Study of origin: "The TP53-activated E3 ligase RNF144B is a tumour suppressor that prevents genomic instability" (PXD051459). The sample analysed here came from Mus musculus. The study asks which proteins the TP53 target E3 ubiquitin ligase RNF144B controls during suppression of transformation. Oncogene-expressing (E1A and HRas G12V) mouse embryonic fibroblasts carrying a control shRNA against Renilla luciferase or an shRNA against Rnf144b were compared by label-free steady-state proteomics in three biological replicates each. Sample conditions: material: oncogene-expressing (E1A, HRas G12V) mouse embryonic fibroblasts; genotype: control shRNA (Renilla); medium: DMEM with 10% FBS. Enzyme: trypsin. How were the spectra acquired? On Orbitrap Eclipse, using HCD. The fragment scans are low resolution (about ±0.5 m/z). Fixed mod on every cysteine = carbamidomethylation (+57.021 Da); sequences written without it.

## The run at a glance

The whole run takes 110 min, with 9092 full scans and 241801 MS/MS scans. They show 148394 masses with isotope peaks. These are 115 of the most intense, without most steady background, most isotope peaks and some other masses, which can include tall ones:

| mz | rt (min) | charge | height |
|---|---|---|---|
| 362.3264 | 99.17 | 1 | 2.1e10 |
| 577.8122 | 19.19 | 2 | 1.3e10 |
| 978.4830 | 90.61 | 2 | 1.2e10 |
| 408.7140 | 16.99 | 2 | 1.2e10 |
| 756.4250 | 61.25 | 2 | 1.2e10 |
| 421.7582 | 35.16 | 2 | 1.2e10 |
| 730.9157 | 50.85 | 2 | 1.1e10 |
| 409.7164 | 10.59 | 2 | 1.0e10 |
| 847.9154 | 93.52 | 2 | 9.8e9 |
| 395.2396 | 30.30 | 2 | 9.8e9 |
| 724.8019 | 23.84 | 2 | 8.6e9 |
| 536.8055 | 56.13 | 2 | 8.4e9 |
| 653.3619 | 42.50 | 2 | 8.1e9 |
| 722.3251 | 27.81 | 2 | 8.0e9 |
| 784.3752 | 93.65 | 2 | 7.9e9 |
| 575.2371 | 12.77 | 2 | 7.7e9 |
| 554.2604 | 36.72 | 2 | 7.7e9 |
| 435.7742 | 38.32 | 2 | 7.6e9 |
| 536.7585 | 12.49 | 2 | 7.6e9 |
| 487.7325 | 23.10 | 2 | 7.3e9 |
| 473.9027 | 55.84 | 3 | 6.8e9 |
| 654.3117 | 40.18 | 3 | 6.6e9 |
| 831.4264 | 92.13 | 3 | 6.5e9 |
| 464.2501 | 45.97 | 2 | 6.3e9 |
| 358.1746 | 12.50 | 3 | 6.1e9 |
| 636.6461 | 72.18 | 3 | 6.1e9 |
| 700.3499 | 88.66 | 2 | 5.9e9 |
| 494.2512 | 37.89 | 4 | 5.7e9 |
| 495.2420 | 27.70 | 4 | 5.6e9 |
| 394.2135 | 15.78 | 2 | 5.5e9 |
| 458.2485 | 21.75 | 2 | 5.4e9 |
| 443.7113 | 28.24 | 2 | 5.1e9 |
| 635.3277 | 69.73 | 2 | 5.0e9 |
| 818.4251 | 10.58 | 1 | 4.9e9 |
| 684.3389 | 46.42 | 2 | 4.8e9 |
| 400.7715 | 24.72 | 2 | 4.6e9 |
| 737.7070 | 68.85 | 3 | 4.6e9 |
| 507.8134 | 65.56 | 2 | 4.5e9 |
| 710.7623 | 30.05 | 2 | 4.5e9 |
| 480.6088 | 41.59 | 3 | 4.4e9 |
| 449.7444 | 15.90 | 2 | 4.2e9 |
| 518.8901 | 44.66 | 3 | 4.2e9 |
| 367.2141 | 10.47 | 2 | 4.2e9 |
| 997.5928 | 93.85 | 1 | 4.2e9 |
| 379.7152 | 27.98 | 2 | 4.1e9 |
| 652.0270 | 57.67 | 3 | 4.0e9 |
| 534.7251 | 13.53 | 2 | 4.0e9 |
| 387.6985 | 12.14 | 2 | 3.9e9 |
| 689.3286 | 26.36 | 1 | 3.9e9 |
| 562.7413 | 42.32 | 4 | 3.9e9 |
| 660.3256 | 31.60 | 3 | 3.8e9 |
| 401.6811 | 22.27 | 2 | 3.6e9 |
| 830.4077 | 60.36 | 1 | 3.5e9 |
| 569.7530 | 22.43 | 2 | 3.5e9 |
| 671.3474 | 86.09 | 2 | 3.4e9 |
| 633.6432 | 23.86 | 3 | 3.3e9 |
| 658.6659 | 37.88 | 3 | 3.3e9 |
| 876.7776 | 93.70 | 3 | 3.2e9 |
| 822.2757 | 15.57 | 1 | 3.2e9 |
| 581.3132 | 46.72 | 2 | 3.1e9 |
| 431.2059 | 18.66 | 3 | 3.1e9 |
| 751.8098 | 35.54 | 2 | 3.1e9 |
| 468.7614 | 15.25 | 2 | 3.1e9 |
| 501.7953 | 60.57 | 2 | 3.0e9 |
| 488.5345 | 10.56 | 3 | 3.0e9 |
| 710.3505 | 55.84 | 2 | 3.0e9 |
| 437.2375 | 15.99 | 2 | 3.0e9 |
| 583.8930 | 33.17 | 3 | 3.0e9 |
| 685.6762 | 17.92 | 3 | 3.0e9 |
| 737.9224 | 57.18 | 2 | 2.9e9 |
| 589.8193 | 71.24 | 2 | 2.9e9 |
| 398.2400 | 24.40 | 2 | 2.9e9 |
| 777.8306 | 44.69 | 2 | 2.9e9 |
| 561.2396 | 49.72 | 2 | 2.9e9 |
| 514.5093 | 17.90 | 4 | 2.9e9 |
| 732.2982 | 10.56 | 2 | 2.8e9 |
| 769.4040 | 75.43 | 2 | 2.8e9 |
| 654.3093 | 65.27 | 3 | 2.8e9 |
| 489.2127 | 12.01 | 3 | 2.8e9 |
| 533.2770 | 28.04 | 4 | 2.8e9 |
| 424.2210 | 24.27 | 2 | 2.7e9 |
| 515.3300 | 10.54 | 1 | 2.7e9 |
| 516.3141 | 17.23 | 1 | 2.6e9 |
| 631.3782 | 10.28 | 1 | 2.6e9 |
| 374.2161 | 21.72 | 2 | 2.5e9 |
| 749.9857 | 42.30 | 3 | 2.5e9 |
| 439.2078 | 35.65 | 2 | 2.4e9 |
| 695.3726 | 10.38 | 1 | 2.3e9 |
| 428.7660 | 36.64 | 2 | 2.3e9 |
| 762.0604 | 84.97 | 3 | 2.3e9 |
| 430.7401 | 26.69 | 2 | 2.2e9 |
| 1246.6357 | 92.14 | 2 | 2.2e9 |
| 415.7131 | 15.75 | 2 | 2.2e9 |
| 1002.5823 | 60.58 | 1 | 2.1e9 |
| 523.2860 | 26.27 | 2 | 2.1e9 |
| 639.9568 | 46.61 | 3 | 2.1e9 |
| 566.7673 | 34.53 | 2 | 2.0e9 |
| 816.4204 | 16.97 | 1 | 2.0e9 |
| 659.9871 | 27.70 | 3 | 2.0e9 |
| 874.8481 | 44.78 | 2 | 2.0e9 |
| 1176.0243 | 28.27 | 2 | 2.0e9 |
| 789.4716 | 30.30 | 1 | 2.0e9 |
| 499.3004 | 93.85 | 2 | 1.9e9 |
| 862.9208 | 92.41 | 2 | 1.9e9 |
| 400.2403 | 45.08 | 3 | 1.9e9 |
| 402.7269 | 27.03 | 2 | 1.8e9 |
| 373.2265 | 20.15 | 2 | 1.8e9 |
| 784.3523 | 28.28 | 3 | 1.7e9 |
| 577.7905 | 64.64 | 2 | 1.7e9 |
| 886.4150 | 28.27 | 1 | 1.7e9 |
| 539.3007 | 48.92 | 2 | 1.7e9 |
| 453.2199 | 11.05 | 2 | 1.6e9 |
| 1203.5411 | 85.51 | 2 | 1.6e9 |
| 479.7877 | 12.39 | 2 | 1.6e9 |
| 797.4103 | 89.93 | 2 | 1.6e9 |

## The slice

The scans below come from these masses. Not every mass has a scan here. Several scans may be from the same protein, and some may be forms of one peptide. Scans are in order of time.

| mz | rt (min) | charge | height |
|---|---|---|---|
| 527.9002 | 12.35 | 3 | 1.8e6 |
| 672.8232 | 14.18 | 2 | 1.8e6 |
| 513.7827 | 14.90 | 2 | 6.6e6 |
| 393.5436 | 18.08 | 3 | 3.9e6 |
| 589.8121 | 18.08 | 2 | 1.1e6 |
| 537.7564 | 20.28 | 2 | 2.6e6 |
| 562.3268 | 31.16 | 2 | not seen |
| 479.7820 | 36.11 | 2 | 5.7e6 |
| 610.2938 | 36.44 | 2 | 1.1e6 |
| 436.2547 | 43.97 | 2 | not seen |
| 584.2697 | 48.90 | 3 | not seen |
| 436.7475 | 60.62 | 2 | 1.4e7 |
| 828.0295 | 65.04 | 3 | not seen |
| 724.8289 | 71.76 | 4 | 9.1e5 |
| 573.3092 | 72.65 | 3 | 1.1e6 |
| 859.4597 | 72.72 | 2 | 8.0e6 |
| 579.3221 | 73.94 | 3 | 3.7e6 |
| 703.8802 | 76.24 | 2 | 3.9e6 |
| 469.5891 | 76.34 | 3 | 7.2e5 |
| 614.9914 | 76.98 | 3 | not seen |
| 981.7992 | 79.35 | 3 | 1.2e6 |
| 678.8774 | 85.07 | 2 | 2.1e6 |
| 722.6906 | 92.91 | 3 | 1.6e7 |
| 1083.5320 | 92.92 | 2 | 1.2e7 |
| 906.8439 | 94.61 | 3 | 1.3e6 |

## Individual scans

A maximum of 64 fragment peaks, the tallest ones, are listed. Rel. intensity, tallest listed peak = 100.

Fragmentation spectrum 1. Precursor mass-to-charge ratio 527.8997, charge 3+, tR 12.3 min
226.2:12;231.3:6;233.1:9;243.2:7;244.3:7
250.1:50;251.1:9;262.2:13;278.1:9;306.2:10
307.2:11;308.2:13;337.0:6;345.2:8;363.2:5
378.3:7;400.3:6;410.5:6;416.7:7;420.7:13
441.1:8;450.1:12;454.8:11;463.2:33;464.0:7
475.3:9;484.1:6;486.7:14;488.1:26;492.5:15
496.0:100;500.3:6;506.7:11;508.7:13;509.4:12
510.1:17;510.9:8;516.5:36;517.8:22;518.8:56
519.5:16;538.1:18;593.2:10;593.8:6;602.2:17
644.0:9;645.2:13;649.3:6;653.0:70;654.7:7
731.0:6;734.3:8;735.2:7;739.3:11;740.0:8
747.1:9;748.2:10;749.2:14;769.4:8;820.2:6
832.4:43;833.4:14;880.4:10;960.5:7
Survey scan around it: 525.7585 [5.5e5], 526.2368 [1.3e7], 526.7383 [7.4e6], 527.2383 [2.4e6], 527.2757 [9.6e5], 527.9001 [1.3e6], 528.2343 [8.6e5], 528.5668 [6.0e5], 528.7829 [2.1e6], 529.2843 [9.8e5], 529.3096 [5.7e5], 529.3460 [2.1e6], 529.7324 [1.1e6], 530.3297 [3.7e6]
Peak annotations:
m/z 262.2: y2+ +DK
m/z 488.1: y4+ +PE
m/z 832.4: y7+ +PSC
m/z 416.7: y7++
m/z 960.5: y8+ +K
m/z 538.1: y9++ +N
m/z 602.2: y10++ +E
m/z 653.0: y11++ +T
m/z 734.3: y12++ +Y
m/z 278.1: b2+ +NY
m/z 244.3: y2-H2O+
m/z 250.1: a2+
m/z 833.4: y7+ M+1
Candidates, best first:
1) NYTENKPSCPEDK, near certain, 99%
From: FHF complex subunit HOOK interacting protein 2A (Fhip2a, Q8CDM8)

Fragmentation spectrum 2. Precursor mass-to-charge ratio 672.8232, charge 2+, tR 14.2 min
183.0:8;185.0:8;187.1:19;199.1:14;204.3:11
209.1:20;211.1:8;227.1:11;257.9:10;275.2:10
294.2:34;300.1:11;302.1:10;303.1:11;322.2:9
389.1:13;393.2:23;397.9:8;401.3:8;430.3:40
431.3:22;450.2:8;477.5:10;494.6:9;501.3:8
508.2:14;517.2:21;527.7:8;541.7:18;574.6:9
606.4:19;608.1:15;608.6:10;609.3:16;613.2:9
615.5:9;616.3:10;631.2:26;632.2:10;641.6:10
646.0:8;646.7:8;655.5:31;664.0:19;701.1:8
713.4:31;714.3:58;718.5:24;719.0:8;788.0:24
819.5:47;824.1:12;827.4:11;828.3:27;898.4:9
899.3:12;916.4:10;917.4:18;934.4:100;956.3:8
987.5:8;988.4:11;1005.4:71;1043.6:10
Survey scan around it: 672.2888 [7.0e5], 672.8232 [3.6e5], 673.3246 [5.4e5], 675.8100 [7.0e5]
Peak annotations:
m/z 275.2: y2+ +QK
m/z 517.2: y4+ +NQ
m/z 631.2: y5+ +N
m/z 819.5: y7+ +TS
m/z 934.4: y8+ +D
m/z 1005.4: y9+ +A
m/z 227.1: b2+ +EP
m/z 714.3: b7+
m/z 828.3: b8+ +N
m/z 401.3: y7-H2O++
m/z 916.4: y8-H2O+
m/z 917.4: y8-NH3+
m/z 988.4: y9-NH3+
m/z 209.1: b2-H2O+
m/z 322.2: b3-H2O+
m/z 393.2: b4-H2O+
m/z 508.2: b5-H2O+
m/z 609.3: b6-H2O+
m/z 199.1: a2+
m/z 664.0: precursor-H2O++
m/z 632.2: y5+ M+1
Candidates, best first:
1) EPLADTSNNQQK, near certain, 99%
From: YLP motif-containing protein 1 (Ylpm1, D3YWX2)

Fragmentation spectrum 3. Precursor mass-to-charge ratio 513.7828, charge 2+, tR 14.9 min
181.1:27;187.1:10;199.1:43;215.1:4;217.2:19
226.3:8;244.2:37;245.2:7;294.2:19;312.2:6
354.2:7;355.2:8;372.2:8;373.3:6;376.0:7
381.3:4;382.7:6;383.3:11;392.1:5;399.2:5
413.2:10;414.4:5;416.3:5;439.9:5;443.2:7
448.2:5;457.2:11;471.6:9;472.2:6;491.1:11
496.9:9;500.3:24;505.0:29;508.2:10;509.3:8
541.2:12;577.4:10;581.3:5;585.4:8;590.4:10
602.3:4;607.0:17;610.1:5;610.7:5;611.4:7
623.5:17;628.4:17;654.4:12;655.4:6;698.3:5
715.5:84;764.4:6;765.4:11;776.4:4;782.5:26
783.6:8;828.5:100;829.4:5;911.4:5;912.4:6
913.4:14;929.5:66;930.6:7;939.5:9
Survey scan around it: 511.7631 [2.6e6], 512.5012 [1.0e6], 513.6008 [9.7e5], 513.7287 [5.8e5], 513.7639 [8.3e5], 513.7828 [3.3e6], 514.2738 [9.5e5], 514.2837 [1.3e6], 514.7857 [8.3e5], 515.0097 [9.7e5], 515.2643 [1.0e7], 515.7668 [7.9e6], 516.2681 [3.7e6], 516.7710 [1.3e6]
Peak annotations:
m/z 244.2: y2+ +PK
m/z 372.2: y3+ +Q
m/z 443.2: y4+ +A
m/z 500.3: y5+ +G
m/z 628.4: y6+ +Q
m/z 715.5: y7+ +S
m/z 828.5: y8+ +L
m/z 929.5: y9+ +T
m/z 199.1: b2+ +PT
m/z 312.2: b3+ +L
m/z 399.2: b4+ +S
m/z 655.4: b7+ +QGA
m/z 226.3: y2-H2O+
m/z 354.2: y3-H2O+
m/z 355.2: y3-NH3+
m/z 611.4: y6-NH3+
m/z 698.3: y7-NH3+
m/z 911.4: y9-H2O+
m/z 181.1: b2-H2O+
m/z 294.2: b3-H2O+
m/z 381.3: b4-H2O+
m/z 765.4: b8-H2O+
m/z 505.0: precursor-H2O++
m/z 829.4: y8+ M+1
m/z 930.6: y9+ M+1
Candidates, best first:
1) PTLSQGAQPK, near certain, 99%
From: Anillin (Anln, Q8K298)

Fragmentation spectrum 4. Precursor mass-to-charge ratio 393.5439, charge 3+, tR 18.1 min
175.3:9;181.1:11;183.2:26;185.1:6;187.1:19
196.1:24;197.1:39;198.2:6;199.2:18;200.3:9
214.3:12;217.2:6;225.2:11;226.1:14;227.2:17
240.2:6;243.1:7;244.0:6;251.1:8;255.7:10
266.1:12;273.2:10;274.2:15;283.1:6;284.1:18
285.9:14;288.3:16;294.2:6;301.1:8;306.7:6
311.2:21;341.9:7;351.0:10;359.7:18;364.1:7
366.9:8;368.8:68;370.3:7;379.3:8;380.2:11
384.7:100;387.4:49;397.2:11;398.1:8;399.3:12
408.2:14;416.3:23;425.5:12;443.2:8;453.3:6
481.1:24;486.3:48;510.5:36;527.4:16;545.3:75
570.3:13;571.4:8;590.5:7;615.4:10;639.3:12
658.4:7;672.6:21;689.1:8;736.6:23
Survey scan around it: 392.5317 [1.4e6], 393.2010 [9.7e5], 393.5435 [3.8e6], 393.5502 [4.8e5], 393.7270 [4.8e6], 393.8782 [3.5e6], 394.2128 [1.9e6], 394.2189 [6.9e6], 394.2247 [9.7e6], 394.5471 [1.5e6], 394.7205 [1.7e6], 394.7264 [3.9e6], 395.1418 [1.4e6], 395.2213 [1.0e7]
Peak annotations:
m/z 284.1: y2+ +HK
m/z 397.2: y3+ +L
m/z 510.5: y4+ +L
m/z 639.3: y5+ +E
m/z 736.6: y6+ +P
m/z 368.8: y6++
m/z 443.2: b4+
m/z 379.3: y3-H2O+
m/z 183.2: b2-H2O+
Candidates, best first:
1) EAQNPELLHK, near certain, 99%
From: Anillin (Anln, Q8K298)

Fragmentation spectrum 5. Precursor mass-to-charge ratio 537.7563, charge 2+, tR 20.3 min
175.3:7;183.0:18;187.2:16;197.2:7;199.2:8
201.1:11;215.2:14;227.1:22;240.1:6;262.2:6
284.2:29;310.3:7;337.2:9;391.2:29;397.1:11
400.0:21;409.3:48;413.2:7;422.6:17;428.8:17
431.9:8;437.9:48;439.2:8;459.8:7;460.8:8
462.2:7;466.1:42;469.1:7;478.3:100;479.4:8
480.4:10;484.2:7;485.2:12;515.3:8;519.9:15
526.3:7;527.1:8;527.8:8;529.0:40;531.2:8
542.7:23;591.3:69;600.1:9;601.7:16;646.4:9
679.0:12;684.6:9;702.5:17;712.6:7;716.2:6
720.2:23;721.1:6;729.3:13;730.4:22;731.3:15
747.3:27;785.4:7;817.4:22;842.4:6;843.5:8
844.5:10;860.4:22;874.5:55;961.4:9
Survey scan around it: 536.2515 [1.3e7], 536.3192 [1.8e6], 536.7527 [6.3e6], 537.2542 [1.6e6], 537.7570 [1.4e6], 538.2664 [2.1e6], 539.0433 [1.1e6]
Peak annotations:
m/z 391.2: y3+ +SER
m/z 478.3: y4+ +S
m/z 591.3: y5+ +L
m/z 720.2: y6+ +E
m/z 817.4: y7+ +P
m/z 409.3: y7++
m/z 874.5: y8+ +G
m/z 437.9: y8++
m/z 201.1: b2+ +EA
m/z 484.2: b5+ +GPE
m/z 183.0: b2-H2O+
m/z 240.1: b3-H2O+
m/z 337.2: b4-H2O+
m/z 466.1: b5-H2O+
m/z 529.0: precursor-H2O++
m/z 479.4: y4+ M+1
m/z 721.1: y6+ M+1
Candidates, best first:
1) EAGPELSSER, near certain, 99%
From: Rho guanine nucleotide exchange factor 40 (Arhgef40, Q3UPH7)

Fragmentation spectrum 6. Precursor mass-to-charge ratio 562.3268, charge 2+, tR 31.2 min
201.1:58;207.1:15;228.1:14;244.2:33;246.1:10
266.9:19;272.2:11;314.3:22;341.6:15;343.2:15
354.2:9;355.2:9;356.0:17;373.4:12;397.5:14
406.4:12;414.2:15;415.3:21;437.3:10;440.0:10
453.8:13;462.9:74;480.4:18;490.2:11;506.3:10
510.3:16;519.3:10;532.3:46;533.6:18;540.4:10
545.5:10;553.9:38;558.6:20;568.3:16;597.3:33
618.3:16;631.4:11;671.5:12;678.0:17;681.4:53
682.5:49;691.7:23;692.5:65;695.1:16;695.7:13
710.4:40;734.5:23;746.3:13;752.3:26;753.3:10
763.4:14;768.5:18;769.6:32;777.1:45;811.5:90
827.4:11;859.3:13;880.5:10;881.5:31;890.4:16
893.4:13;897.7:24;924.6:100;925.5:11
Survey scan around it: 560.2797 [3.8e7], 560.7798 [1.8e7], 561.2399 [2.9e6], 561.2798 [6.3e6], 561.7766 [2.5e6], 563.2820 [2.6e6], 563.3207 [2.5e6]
Peak annotations:
m/z 246.1: y2+ +VK
m/z 343.2: y3+ +P
m/z 414.2: y4+ +A
m/z 681.4: y7+ +PGL
m/z 768.5: y8+ +S
m/z 228.1: b2+ +LN
m/z 356.0: b3+ +Q
m/z 540.4: b5+ +SP
m/z 597.3: b6+ +G
m/z 710.4: b7+ +L
m/z 510.3: y5-NH3+
m/z 763.4: b8-H2O+
m/z 415.3: a4+
Candidates, best first:
1) LNQSPGLAPVK, near certain, 99%
From: Activity-dependent neuroprotector homeobox protein (Adnp, Q9Z103)

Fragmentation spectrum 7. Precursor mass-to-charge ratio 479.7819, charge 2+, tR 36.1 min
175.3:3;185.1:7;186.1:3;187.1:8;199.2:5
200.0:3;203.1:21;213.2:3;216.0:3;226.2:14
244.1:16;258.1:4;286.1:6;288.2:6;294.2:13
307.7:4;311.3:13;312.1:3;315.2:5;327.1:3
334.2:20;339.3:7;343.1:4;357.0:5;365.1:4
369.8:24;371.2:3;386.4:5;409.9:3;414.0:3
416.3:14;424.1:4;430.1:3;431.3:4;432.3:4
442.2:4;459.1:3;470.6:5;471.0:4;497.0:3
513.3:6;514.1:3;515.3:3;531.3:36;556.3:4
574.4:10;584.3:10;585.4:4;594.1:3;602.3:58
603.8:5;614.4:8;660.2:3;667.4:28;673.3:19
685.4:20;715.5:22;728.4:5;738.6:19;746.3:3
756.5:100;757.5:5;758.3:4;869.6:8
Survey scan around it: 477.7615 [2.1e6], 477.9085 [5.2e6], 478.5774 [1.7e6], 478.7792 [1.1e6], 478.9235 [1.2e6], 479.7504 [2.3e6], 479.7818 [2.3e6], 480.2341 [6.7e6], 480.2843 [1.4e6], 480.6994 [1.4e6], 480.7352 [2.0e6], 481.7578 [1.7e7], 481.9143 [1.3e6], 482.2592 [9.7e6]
Peak annotations:
m/z 203.1: y2+ +LA
m/z 531.3: y5+ +LNT
m/z 602.3: y6+ +A
m/z 673.3: y7+ +A
m/z 187.1: b2+ +VS
m/z 756.5: b8+
m/z 869.6: b9+ +L
m/z 185.1: y2-H2O+
m/z 584.3: y6-H2O+
m/z 339.3: b4-H2O+
m/z 585.4: y6-H2O+ M+1
m/z 757.5: b8+ M+1
Candidates, best first:
1) VSVAALNTLA, near certain, 99%
From: Exportin-5 (Xpo5, Q924C1)

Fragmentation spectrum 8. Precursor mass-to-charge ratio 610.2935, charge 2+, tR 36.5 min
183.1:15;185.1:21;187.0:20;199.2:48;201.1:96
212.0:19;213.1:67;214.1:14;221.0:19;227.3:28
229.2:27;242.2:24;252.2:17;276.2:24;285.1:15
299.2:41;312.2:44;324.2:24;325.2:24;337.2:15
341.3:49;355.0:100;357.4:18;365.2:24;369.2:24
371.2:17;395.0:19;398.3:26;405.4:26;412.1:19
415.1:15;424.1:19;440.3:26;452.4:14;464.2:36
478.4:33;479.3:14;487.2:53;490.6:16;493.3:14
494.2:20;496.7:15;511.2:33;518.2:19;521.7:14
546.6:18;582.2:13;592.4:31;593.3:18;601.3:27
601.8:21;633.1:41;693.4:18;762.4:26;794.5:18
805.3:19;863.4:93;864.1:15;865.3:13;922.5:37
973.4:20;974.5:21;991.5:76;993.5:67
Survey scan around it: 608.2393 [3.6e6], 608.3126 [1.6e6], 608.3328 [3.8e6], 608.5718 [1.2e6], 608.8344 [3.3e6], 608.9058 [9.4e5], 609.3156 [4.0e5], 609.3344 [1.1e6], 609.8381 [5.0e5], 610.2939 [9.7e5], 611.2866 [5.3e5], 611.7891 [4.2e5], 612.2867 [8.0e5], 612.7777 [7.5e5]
Peak annotations:
m/z 276.2: y2+ +TR
m/z 405.4: y3+ +E
m/z 518.2: y4+ +I
m/z 762.4: y6+ +ED
m/z 863.4: y7+ +T
m/z 991.5: y8+ +Q
m/z 229.2: b2+ +DI
m/z 440.3: b4-H2O+
m/z 201.1: a2+
m/z 601.3: precursor-H2O++
Candidates, best first:
1) DIQTEDIETR, near certain, 99%
From: Cytoplasmic dynein 2 intermediate chain 1 (Dync2i1, Q8C761)

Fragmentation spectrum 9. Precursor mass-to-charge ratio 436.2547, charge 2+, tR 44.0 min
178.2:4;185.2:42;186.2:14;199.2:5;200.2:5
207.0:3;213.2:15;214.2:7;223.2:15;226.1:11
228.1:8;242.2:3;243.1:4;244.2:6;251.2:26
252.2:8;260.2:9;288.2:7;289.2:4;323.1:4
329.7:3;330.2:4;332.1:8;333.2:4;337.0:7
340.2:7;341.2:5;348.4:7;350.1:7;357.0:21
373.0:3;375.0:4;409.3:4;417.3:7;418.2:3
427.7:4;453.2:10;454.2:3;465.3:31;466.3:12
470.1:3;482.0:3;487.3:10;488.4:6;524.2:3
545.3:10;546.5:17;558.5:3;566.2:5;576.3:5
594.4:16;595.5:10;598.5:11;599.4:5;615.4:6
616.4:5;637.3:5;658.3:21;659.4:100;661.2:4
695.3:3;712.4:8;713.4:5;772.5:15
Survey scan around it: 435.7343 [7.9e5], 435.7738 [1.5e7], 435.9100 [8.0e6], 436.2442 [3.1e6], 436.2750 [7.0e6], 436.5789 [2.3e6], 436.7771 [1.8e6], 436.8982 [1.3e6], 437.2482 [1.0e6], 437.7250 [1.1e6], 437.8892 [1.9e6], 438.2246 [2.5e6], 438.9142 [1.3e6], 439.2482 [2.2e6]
Peak annotations: -
Candidates, best first: none found

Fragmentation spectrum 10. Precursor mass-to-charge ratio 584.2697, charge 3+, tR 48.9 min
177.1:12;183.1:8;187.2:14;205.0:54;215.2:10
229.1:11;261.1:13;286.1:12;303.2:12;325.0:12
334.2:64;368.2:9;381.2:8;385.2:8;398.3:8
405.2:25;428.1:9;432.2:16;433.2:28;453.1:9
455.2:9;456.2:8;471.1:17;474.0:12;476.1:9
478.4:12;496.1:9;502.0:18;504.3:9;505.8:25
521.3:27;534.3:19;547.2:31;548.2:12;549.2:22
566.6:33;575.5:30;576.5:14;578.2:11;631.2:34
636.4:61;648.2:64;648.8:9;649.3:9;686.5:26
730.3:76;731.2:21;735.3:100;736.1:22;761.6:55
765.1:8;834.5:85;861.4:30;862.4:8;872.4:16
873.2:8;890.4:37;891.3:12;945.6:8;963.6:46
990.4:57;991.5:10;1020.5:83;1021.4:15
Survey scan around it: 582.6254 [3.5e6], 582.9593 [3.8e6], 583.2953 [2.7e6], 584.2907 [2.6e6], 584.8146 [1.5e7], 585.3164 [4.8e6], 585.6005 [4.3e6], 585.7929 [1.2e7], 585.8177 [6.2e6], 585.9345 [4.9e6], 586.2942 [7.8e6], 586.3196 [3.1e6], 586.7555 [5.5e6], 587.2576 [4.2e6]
Peak annotations:
m/z 303.2: y2+ +QR
m/z 432.2: y3+ +E
m/z 547.2: y4+ +D
m/z 648.2: y5+ +T
m/z 381.2: y6++ +L
m/z 890.4: y7+ +E
m/z 187.2: b3++ +DRT
m/z 631.2: b5+ +EE
m/z 730.3: b6+ +V
m/z 861.4: b7+ +M
m/z 990.4: b8+ +E
m/z 286.1: y2-NH3+
m/z 872.4: y7-H2O+
m/z 578.2: precursor-H2O+++
m/z 548.2: y4+ M+1
m/z 731.2: b6+ M+1
m/z 862.4: b7+ M+1
m/z 891.3: y7+ M+1
m/z 991.5: b8+ M+1
Candidates, best first:
1) DRTEEVMELTDEQR, near certain, 99%
From: Ubiquitin carboxyl-terminal hydrolase 47 (Usp47, Q8BY87)

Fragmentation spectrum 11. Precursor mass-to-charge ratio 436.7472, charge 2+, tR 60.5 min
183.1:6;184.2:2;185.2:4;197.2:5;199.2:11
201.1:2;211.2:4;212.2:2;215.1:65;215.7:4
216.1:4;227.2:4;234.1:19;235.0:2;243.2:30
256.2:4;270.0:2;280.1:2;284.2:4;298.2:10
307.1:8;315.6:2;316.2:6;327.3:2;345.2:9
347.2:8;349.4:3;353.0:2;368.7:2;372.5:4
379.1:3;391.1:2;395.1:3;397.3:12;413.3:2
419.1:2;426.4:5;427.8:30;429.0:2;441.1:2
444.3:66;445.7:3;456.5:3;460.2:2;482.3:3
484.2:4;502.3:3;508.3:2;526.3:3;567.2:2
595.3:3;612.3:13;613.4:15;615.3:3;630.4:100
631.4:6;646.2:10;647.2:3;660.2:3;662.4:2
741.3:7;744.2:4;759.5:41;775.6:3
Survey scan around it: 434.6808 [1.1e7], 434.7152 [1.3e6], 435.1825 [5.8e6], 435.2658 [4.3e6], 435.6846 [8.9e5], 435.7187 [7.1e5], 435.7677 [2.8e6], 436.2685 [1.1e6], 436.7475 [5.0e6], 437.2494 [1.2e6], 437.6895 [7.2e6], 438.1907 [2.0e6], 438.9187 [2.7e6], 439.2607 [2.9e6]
Peak annotations:
m/z 234.1: y2+ +SK
m/z 347.2: y3+ +L
m/z 444.3: y4+ +P
m/z 630.4: y5+ +W
m/z 759.5: y6+ +E
m/z 243.2: b2+ +LE
m/z 526.3: b4+ +WP
m/z 426.4: y4-H2O+
m/z 612.3: y5-H2O+
m/z 613.4: y5-NH3+
m/z 508.3: b4-H2O+
m/z 215.1: a2+
m/z 427.8: precursor-H2O++
m/z 631.4: y5+ M+1
Candidates, best first:
1) LEWPLSK, near certain, 98%
From: Glyoxalase domain-containing protein 4 (Glod4, Q9CPV4)

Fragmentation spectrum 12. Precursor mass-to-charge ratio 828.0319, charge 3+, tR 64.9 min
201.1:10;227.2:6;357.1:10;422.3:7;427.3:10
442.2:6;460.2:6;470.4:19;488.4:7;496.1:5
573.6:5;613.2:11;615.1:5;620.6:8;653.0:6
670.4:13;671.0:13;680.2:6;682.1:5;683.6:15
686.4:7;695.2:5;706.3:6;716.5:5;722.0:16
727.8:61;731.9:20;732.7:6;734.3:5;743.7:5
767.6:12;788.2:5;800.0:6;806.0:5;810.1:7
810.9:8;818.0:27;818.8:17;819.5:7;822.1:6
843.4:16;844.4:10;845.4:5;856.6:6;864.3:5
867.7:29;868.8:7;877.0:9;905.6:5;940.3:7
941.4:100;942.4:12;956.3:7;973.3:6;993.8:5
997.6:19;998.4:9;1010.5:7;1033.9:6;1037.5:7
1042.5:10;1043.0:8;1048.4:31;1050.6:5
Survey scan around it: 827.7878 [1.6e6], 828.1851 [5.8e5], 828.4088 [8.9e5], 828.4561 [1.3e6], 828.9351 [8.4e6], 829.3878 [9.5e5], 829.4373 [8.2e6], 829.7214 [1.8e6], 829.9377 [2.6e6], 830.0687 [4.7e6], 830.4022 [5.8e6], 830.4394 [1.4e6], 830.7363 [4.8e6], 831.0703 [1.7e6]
Peak annotations:
m/z 427.3: y3+ +HDR
m/z 843.4: y7+
m/z 864.3: y15++
m/z 1042.5: y18++ +PQM
m/z 727.8: y19+++ +P
m/z 496.1: b5+
m/z 613.2: y5+ or b11++
m/z 620.6: y16+++ or y11-H2O++
m/z 844.4: y7+ M+1
Candidates, best first:
1) DGEPPQMLLEDSNNVDDSVHDR, very likely, 90%
From: Ubiquitin carboxyl-terminal hydrolase 47 (Usp47, Q8BY87)

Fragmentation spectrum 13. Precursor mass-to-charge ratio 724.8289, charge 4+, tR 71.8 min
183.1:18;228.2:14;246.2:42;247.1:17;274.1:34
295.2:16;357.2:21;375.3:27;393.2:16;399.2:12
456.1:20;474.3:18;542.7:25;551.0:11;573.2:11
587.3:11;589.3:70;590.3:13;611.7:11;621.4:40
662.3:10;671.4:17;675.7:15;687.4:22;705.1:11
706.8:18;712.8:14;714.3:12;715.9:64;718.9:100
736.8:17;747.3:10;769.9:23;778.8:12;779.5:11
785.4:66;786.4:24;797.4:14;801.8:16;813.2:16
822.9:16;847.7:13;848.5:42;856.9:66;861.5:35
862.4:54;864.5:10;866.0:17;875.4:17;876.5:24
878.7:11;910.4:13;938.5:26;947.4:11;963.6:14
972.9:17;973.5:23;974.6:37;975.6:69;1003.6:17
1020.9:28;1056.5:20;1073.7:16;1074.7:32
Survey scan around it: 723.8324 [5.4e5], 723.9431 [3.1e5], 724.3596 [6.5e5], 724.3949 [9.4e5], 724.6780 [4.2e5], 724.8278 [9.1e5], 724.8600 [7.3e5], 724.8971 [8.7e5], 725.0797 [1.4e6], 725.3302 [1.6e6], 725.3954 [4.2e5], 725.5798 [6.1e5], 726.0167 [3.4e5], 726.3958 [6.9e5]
Peak annotations:
m/z 589.3: y5+
m/z 785.4: y7+ +PV
m/z 1003.6: y9+ +FA
m/z 797.4: b6+
m/z 399.2: b6++
m/z 910.4: b7+ +L
m/z 621.4: b10++ +TDD
m/z 714.3: b12++ +VS
m/z 866.0: b15++ +ESS
m/z 947.4: b16++ +Y
m/z 1020.9: b17++ +F
m/z 1056.5: b18++ +A
m/z 474.3: y4-H2O+
m/z 856.9: b15-H2O++
m/z 938.5: b16-H2O++
m/z 778.8: y14++ or b13++
m/z 590.3: y5+ M+1
m/z 786.4: y7+ M+1
Candidates, best first:
1) RHWDSDLTDDVSESSYFAPVPTEDK, near certain, 99%
From: Anillin (Anln, Q8K298)

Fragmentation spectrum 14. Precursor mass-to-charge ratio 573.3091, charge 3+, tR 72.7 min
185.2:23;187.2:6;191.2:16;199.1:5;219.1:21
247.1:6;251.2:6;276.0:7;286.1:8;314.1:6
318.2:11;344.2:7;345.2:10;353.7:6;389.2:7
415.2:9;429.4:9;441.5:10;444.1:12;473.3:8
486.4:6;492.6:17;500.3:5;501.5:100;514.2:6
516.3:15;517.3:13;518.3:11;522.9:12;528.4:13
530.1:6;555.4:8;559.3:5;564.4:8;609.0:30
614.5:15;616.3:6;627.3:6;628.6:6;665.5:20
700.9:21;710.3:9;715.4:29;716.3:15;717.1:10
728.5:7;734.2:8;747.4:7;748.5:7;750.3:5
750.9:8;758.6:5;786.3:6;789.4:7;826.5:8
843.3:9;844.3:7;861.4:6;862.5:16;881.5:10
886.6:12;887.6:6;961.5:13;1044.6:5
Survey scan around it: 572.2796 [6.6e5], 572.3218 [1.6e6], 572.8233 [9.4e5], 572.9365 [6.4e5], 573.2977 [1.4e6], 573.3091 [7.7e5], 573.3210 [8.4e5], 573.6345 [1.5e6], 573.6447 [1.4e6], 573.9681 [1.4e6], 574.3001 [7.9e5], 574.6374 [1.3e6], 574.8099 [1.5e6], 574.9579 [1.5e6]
Peak annotations:
m/z 501.5: y4+
m/z 614.5: y5+ +L
m/z 715.4: y6+ +T
m/z 185.2: b2+ +LA
m/z 528.4: b5+ +EDV
m/z 627.3: b6+ +V
m/z 728.5: b7+ +T
m/z 826.5: y7-NH3+
m/z 500.3: a5+
m/z 429.4: b4+ or b8-H2O++
m/z 716.3: y6+ M+1
Candidates, best first:
1) LAEDVVTFQTLPTQR, near certain, 99%
From: Exportin-5 (Xpo5, Q924C1)

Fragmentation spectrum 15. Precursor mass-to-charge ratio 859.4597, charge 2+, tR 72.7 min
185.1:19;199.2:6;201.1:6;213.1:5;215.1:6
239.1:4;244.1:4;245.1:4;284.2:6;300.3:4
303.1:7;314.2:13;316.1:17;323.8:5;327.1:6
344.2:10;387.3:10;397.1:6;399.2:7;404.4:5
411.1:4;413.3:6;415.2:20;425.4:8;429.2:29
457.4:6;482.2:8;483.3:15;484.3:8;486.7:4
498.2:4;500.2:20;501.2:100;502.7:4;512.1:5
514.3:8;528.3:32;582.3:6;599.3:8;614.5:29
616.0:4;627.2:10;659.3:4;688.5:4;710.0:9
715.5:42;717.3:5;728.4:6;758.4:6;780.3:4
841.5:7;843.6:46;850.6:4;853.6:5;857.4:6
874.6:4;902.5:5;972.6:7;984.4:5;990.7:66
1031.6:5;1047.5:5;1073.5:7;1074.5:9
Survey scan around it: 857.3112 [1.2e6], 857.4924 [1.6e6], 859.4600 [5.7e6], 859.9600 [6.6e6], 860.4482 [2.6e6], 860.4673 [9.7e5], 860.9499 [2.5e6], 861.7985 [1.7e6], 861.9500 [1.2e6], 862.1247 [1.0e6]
The same neutral mass as scan 14, in a different charge state and at about the same time. Shared peaks include that scan's b2+, b5+, b6+, b7+, y4+, y5+ and y6+.
Peak annotations:
m/z 303.1: y2+ +QR
m/z 404.4: y3+ +T
m/z 501.2: y4+ +P
m/z 614.5: y5+ +L
m/z 715.5: y6+ +T
m/z 843.6: y7+ +Q
m/z 990.7: y8+ +F
m/z 185.1: b2+ +LA
m/z 314.2: b3+ +E
m/z 429.2: b4+ +D
m/z 528.3: b5+ +V
m/z 627.2: b6+ +V
m/z 728.4: b7+ +T
m/z 387.3: y3-NH3+
m/z 483.3: y4-H2O+
m/z 972.6: y8-H2O+
m/z 1073.5: y9-H2O+
m/z 1074.5: y9-NH3+
m/z 411.1: b4-H2O+
m/z 857.4: b8-H2O+
m/z 500.2: a5+
m/z 599.3: a6+
Candidates, best first:
1) LAEDVVTFQTLPTQR, near certain, 99%
From: Exportin-5 (Xpo5, Q924C1)

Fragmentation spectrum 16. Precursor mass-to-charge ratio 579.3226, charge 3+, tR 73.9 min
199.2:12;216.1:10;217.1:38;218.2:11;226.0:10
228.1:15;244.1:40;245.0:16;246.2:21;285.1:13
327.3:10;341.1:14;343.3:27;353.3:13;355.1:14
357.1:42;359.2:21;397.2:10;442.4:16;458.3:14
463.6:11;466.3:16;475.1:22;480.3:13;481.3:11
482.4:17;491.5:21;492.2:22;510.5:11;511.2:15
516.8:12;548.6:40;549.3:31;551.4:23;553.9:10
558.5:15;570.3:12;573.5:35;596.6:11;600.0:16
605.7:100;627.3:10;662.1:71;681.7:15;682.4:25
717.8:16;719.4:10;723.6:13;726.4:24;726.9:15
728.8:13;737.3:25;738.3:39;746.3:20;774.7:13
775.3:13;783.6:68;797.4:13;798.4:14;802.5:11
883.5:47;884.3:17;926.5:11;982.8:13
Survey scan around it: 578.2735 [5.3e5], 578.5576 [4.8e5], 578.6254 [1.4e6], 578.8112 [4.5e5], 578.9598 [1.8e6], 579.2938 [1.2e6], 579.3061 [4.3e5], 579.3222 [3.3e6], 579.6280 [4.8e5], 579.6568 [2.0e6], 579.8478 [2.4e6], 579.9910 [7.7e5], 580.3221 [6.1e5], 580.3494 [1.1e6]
Peak annotations:
m/z 246.2: y2+ +VK
m/z 359.2: y3+ +L
m/z 458.3: y4+ +V
m/z 723.6: y6+ +QH
m/z 883.5: y7+ +C
m/z 442.4: y7++
m/z 492.2: y8++ +V
m/z 548.6: y9++ +N
m/z 605.7: y10++ +L
m/z 662.1: y11++ +L
m/z 726.4: y12++ +E
m/z 783.6: y13++ +N
m/z 285.1: b3+ +GLN
m/z 746.3: b13++
m/z 228.1: y2-H2O+
m/z 397.2: b4-NH3+
m/z 573.5: precursor-H2O+++
m/z 884.3: y7+ M+1
Candidates, best first:
1) GLNELLNVCQHVLVK, near certain, 99%
From: DNA-directed RNA polymerases I and III subunit RPAC2 (Polr1d, P97304)

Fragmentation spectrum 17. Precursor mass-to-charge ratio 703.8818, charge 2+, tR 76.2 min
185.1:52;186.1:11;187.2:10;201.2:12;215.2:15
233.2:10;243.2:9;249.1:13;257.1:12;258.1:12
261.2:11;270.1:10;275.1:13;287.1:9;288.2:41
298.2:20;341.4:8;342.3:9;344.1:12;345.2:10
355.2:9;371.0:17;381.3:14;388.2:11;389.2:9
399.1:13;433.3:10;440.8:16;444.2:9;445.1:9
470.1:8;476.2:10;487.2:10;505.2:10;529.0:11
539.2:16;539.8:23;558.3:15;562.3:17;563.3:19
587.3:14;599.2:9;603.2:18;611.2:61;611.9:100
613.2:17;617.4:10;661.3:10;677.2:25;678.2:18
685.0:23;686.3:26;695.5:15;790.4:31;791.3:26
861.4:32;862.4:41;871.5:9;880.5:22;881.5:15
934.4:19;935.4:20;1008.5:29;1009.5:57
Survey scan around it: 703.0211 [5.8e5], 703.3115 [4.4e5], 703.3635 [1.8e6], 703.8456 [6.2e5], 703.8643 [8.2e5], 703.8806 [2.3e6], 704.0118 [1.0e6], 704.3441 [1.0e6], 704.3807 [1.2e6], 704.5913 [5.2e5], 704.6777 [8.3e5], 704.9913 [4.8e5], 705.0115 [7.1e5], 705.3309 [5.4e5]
Peak annotations:
m/z 275.1: y2+ +QK
m/z 562.3: y5+ +SAE
m/z 677.2: y6+ +D
m/z 790.4: y7+ +L
m/z 861.4: y8+ +A
m/z 1008.5: y9+ +F
m/z 611.9: y11++ +LT
m/z 185.1: b2+ +AI
m/z 298.2: b3+ +L
m/z 399.1: b4+ +T
m/z 617.4: b6+ +FA
m/z 257.1: y2-H2O+
m/z 381.3: b4-H2O+
m/z 270.1: a3+
Candidates, best first:
1) AILTFALDSAEQK, near certain, 99%
From: Exosome complex component RRP46 (Exosc5, Q9CRA8)

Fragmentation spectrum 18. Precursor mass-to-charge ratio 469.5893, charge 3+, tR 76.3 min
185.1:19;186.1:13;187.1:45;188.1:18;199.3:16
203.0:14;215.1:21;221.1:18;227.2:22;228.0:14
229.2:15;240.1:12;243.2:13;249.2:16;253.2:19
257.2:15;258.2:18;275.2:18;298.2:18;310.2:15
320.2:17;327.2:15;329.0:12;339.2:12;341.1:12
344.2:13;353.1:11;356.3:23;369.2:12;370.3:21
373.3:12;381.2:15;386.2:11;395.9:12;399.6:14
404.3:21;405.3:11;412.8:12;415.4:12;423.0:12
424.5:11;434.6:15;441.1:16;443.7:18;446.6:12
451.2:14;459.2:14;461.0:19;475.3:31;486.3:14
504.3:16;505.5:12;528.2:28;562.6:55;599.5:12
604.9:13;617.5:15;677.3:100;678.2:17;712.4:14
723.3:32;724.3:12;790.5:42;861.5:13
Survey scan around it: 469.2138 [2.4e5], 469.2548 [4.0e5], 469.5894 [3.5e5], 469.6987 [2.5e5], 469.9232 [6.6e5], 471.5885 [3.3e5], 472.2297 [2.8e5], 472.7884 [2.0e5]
Same neutral mass as scan 17, in a different charge state and at about the same time. Recurring here: scan 17's b2+, b3+, y2+, y6+, y7+ and y8+.
Peak annotations:
m/z 275.2: y2+ +QK
m/z 404.3: y3+ +E
m/z 475.3: y4+ +A
m/z 677.3: y6+ +DS
m/z 339.2: y6++
m/z 790.5: y7+ +L
m/z 395.9: y7++
m/z 861.5: y8+ +A
m/z 185.1: b2+ +AI
m/z 298.2: b3+ +L
m/z 257.2: y2-H2O+
m/z 386.2: y3-H2O+
m/z 712.4: b7-H2O+
m/z 678.2: y6+ M+1
Candidates, best first:
1) AILTFALDSAEQK, near certain, 99%
From: Exosome complex component RRP46 (Exosc5, Q9CRA8)

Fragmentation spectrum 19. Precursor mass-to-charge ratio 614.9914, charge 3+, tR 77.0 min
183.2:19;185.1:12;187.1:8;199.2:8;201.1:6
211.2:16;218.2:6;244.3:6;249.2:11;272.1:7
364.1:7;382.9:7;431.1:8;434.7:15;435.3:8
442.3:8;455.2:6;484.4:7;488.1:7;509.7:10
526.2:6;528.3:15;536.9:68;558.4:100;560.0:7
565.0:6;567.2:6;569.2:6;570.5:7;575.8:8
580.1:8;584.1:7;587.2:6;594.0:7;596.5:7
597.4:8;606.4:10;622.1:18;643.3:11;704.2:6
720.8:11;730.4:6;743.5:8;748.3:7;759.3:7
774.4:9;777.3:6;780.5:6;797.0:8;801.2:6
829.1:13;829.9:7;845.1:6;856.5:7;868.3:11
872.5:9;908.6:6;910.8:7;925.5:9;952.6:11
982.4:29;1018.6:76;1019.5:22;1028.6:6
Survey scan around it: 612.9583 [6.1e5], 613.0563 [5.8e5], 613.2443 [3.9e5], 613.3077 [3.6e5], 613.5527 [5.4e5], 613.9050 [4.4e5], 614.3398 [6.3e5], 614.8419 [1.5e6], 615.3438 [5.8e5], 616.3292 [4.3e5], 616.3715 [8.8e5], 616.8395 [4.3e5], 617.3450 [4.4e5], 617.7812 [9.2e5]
Peak annotations:
m/z 218.2: y2+ +AK
m/z 528.3: y5+ +PNV
m/z 643.3: y6+ +D
m/z 868.3: y8+ +PQ
m/z 434.7: y8++
m/z 925.5: y9+ +G
m/z 982.4: y10+ +G
m/z 185.1: b2+ +AL
m/z 272.1: b3+ +S
m/z 748.3: b7+
m/z 536.9: b11++
m/z 201.1: y2-NH3+
m/z 720.8: y14-H2O++
m/z 431.1: y4+ or b8++
Candidates, best first:
1) ALSIYEALGGPQDPNVAK, near certain, 99%
From: Kinesin light chain 3 (Klc3, Q91W40)

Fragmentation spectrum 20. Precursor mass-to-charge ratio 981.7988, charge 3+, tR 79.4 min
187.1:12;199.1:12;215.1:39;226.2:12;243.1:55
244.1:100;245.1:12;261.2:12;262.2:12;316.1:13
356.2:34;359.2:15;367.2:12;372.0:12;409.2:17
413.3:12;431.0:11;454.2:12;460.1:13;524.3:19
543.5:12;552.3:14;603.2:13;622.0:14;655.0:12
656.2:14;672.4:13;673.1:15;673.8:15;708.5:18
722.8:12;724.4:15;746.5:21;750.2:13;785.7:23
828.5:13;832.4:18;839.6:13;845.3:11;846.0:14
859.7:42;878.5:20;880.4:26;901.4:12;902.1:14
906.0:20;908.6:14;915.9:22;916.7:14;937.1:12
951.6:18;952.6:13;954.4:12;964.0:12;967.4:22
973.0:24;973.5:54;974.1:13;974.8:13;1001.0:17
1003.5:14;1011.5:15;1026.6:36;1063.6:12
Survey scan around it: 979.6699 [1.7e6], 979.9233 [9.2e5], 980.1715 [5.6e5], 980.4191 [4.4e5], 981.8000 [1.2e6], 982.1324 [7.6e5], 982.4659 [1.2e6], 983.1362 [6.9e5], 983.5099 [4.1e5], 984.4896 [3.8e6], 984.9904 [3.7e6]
Peak annotations:
m/z 244.1: y2+ +PK
m/z 359.2: y3+ +D
m/z 951.6: y9+
m/z 1001.0: y17++
m/z 243.1: b2+ +LE
m/z 454.2: y4-H2O+
m/z 215.1: a2+
m/z 656.2: y6+ or b6-NH3+
m/z 952.6: y9+ M+1
Candidates, best first:
1) LEEDADSPSCFEEKPEEPVVLALDPK, very likely, 90%
From: Activity-dependent neuroprotector homeobox protein (Adnp, Q9Z103)

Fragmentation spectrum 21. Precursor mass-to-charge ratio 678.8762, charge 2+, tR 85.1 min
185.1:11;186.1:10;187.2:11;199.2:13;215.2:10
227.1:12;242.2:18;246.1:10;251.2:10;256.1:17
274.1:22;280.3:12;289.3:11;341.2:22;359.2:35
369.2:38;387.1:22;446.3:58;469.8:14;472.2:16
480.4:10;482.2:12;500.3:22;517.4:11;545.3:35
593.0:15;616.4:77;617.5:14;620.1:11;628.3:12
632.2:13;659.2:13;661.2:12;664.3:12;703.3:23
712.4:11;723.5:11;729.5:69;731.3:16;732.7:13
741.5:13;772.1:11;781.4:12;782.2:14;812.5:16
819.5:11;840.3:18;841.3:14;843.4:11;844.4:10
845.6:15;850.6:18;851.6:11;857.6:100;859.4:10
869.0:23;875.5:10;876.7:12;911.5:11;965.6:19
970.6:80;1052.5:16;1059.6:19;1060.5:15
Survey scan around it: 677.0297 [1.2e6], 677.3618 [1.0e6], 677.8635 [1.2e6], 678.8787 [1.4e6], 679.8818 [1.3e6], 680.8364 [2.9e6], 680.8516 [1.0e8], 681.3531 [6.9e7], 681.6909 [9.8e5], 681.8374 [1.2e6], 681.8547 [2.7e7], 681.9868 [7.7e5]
Peak annotations:
m/z 359.2: y3+ +PSR
m/z 446.3: y4+ +S
m/z 545.3: y5+ +V
m/z 616.4: y6+ +A
m/z 729.5: y7+ +L
m/z 857.6: y8+ +Q
m/z 970.6: y9+ +L
m/z 593.0: y11++ +TI
m/z 274.1: b3+ +N(deam)GT
m/z 500.3: b5+ +IL
m/z 628.3: b6+ +Q
m/z 741.5: b7+ +L
m/z 812.5: b8+ +A
m/z 341.2: y3-H2O+
m/z 712.4: y7-NH3+
m/z 256.1: b3-H2O+
m/z 369.2: b4-H2O+
m/z 723.5: b7-H2O+
m/z 246.1: a3+
m/z 472.2: a5+
m/z 617.5: y6+ M+1
Candidates, best first:
1) N(deam)GTILQLAVSPSR, near certain, 98%
From: Engulfment and cell motility protein 2 (Elmo2, Q8BHL5)

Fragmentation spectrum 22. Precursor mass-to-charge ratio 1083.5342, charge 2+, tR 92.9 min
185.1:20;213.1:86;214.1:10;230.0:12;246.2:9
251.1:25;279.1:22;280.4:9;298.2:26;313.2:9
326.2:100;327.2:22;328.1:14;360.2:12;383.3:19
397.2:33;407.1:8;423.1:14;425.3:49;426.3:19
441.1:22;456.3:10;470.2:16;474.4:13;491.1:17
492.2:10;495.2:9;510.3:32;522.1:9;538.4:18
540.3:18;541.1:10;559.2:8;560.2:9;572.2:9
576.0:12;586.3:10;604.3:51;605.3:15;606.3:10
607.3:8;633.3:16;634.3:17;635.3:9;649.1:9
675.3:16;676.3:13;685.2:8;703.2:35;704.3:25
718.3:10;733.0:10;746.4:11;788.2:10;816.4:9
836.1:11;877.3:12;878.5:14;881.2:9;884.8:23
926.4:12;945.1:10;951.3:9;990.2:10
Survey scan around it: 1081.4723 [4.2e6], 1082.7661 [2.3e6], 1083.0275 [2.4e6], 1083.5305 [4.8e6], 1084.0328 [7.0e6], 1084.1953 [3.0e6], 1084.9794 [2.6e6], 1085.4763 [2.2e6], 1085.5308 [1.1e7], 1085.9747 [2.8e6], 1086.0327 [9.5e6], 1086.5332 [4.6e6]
Peak annotations:
m/z 246.2: y2+ +VK
m/z 383.3: y3+ +H
m/z 470.2: y4+ +S
m/z 633.3: y5+ +Y
m/z 746.4: y6+ +L
m/z 877.3: y7+ +M
m/z 279.1: b2+ +DY
m/z 491.1: b4+ +PD
m/z 604.3: b5+ +L
m/z 703.2: b6+ +V
m/z 816.4: b7+ +L
m/z 586.3: b5-H2O+
m/z 685.2: b6-H2O+
m/z 251.1: a2+
m/z 675.3: a6+
m/z 605.3: b5+ M+1
Candidates, best first:
1) DYPDLVLPNFDMLYSHVK, near certain, 99%
From: Exportin-5 (Xpo5, Q924C1)

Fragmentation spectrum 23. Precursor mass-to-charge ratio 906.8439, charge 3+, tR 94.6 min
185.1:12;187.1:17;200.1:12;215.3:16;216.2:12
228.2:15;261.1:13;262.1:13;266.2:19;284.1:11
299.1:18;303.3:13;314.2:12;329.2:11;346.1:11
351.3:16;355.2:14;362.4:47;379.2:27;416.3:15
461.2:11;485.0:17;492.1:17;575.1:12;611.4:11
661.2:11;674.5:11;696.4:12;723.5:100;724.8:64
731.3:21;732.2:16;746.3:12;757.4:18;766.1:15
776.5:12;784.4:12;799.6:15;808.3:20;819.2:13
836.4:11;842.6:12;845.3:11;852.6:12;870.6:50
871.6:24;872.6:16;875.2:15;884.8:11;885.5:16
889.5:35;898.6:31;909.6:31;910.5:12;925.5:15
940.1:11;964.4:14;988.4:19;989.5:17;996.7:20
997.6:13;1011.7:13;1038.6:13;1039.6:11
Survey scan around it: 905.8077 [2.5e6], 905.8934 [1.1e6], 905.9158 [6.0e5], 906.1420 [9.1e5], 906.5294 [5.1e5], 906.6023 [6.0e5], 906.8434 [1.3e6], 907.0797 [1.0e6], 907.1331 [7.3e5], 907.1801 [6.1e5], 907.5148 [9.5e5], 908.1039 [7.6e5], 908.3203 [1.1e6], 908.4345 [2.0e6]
Peak annotations:
m/z 303.3: y2+ +QR
m/z 416.3: y3+ +I
m/z 723.5: y6+ +PPL
m/z 362.4: y6++
m/z 909.6: y8+ +GE
m/z 996.7: y9+ +S
m/z 784.4: y14++
m/z 266.2: b3+ +APP
m/z 379.2: b4+ +L
m/z 870.6: b9+
m/z 351.3: a4+
m/z 852.6: y7+ or b9-H2O+
m/z 871.6: b9+ M+1
m/z 910.5: y8+ M+1
m/z 997.6: y9+ M+1
Candidates, best first:
1) APPLPPALLPALSQLQDSGEPPLIQR, very likely, 90%
From: Rho guanine nucleotide exchange factor 40 (Arhgef40, Q3UPH7)

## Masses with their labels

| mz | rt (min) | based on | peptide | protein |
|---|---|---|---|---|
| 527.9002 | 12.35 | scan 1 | NYTENKPSCPEDK | Fhip2a |
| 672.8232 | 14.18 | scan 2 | EPLADTSNNQQK | Ylpm1 |
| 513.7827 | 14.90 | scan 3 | PTLSQGAQPK | Anln |
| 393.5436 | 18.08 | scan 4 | EAQNPELLHK | Anln |
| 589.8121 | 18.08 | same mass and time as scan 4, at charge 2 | EAQNPELLHK | Anln |
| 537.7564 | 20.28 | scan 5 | EAGPELSSER | Arhgef40 |
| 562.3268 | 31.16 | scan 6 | LNQSPGLAPVK | Adnp |
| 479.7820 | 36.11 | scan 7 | VSVAALNTLA | Xpo5 |
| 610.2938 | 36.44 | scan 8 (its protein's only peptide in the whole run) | DIQTEDIETR | Dync2i1 (rests on one peptide) |
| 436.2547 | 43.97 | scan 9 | unlabelled | - |
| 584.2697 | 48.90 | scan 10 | DRTEEVMELTDEQR | Usp47 |
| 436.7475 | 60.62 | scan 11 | LEWPLSK | Glod4 |
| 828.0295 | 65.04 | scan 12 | DGEPPQMLLEDSNNVDDSVHDR | Usp47 |
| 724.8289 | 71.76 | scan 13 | RHWDSDLTDDVSESSYFAPVPTEDK | Anln |
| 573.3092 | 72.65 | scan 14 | LAEDVVTFQTLPTQR | Xpo5 |
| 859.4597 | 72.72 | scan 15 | LAEDVVTFQTLPTQR | Xpo5 |
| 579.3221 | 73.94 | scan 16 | GLNELLNVCQHVLVK | Polr1d |
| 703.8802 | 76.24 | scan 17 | AILTFALDSAEQK | Exosc5 |
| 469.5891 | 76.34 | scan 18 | AILTFALDSAEQK | Exosc5 |
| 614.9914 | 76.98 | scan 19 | ALSIYEALGGPQDPNVAK | Klc3 |
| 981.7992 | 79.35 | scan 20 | LEEDADSPSCFEEKPEEPVVLALDPK | Adnp |
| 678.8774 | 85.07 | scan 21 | N(deam)GTILQLAVSPSR | Elmo2 |
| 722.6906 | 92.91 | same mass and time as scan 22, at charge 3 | DYPDLVLPNFDMLYSHVK | Xpo5 |
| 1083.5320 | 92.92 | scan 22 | DYPDLVLPNFDMLYSHVK | Xpo5 |
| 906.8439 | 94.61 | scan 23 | APPLPPALLPALSQLQDSGEPPLIQR | Arhgef40 |

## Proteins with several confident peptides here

- Scans 3, 4 and 13: 3 peptides of Anillin (Anln, Q8K298). These scans cover residues 153-177, 306-315 and 331-340 of its 1121 residues.
- Scans 5 and 23: 2 peptides of Rho guanine nucleotide exchange factor 40 (Arhgef40, Q3UPH7). These scans cover residues 595-620 and 1222-1231 of its 1517 residues.
- Scans 6 and 20: 2 peptides of Activity-dependent neuroprotector homeobox protein (Adnp, Q9Z103). These scans cover residues 705-715 and 731-756 of its 1108 residues.
- Scans 7, 14, 15 and 22: 3 peptides of Exportin-5 (Xpo5, Q924C1). These scans cover residues 160-174, 223-232 and 614-631 of its 1204 residues.
- Scans 10 and 12: 2 peptides of Ubiquitin carboxyl-terminal hydrolase 47 (Usp47, Q8BY87). These scans cover residues 131-152 and 1320-1333 of its 1376 residues.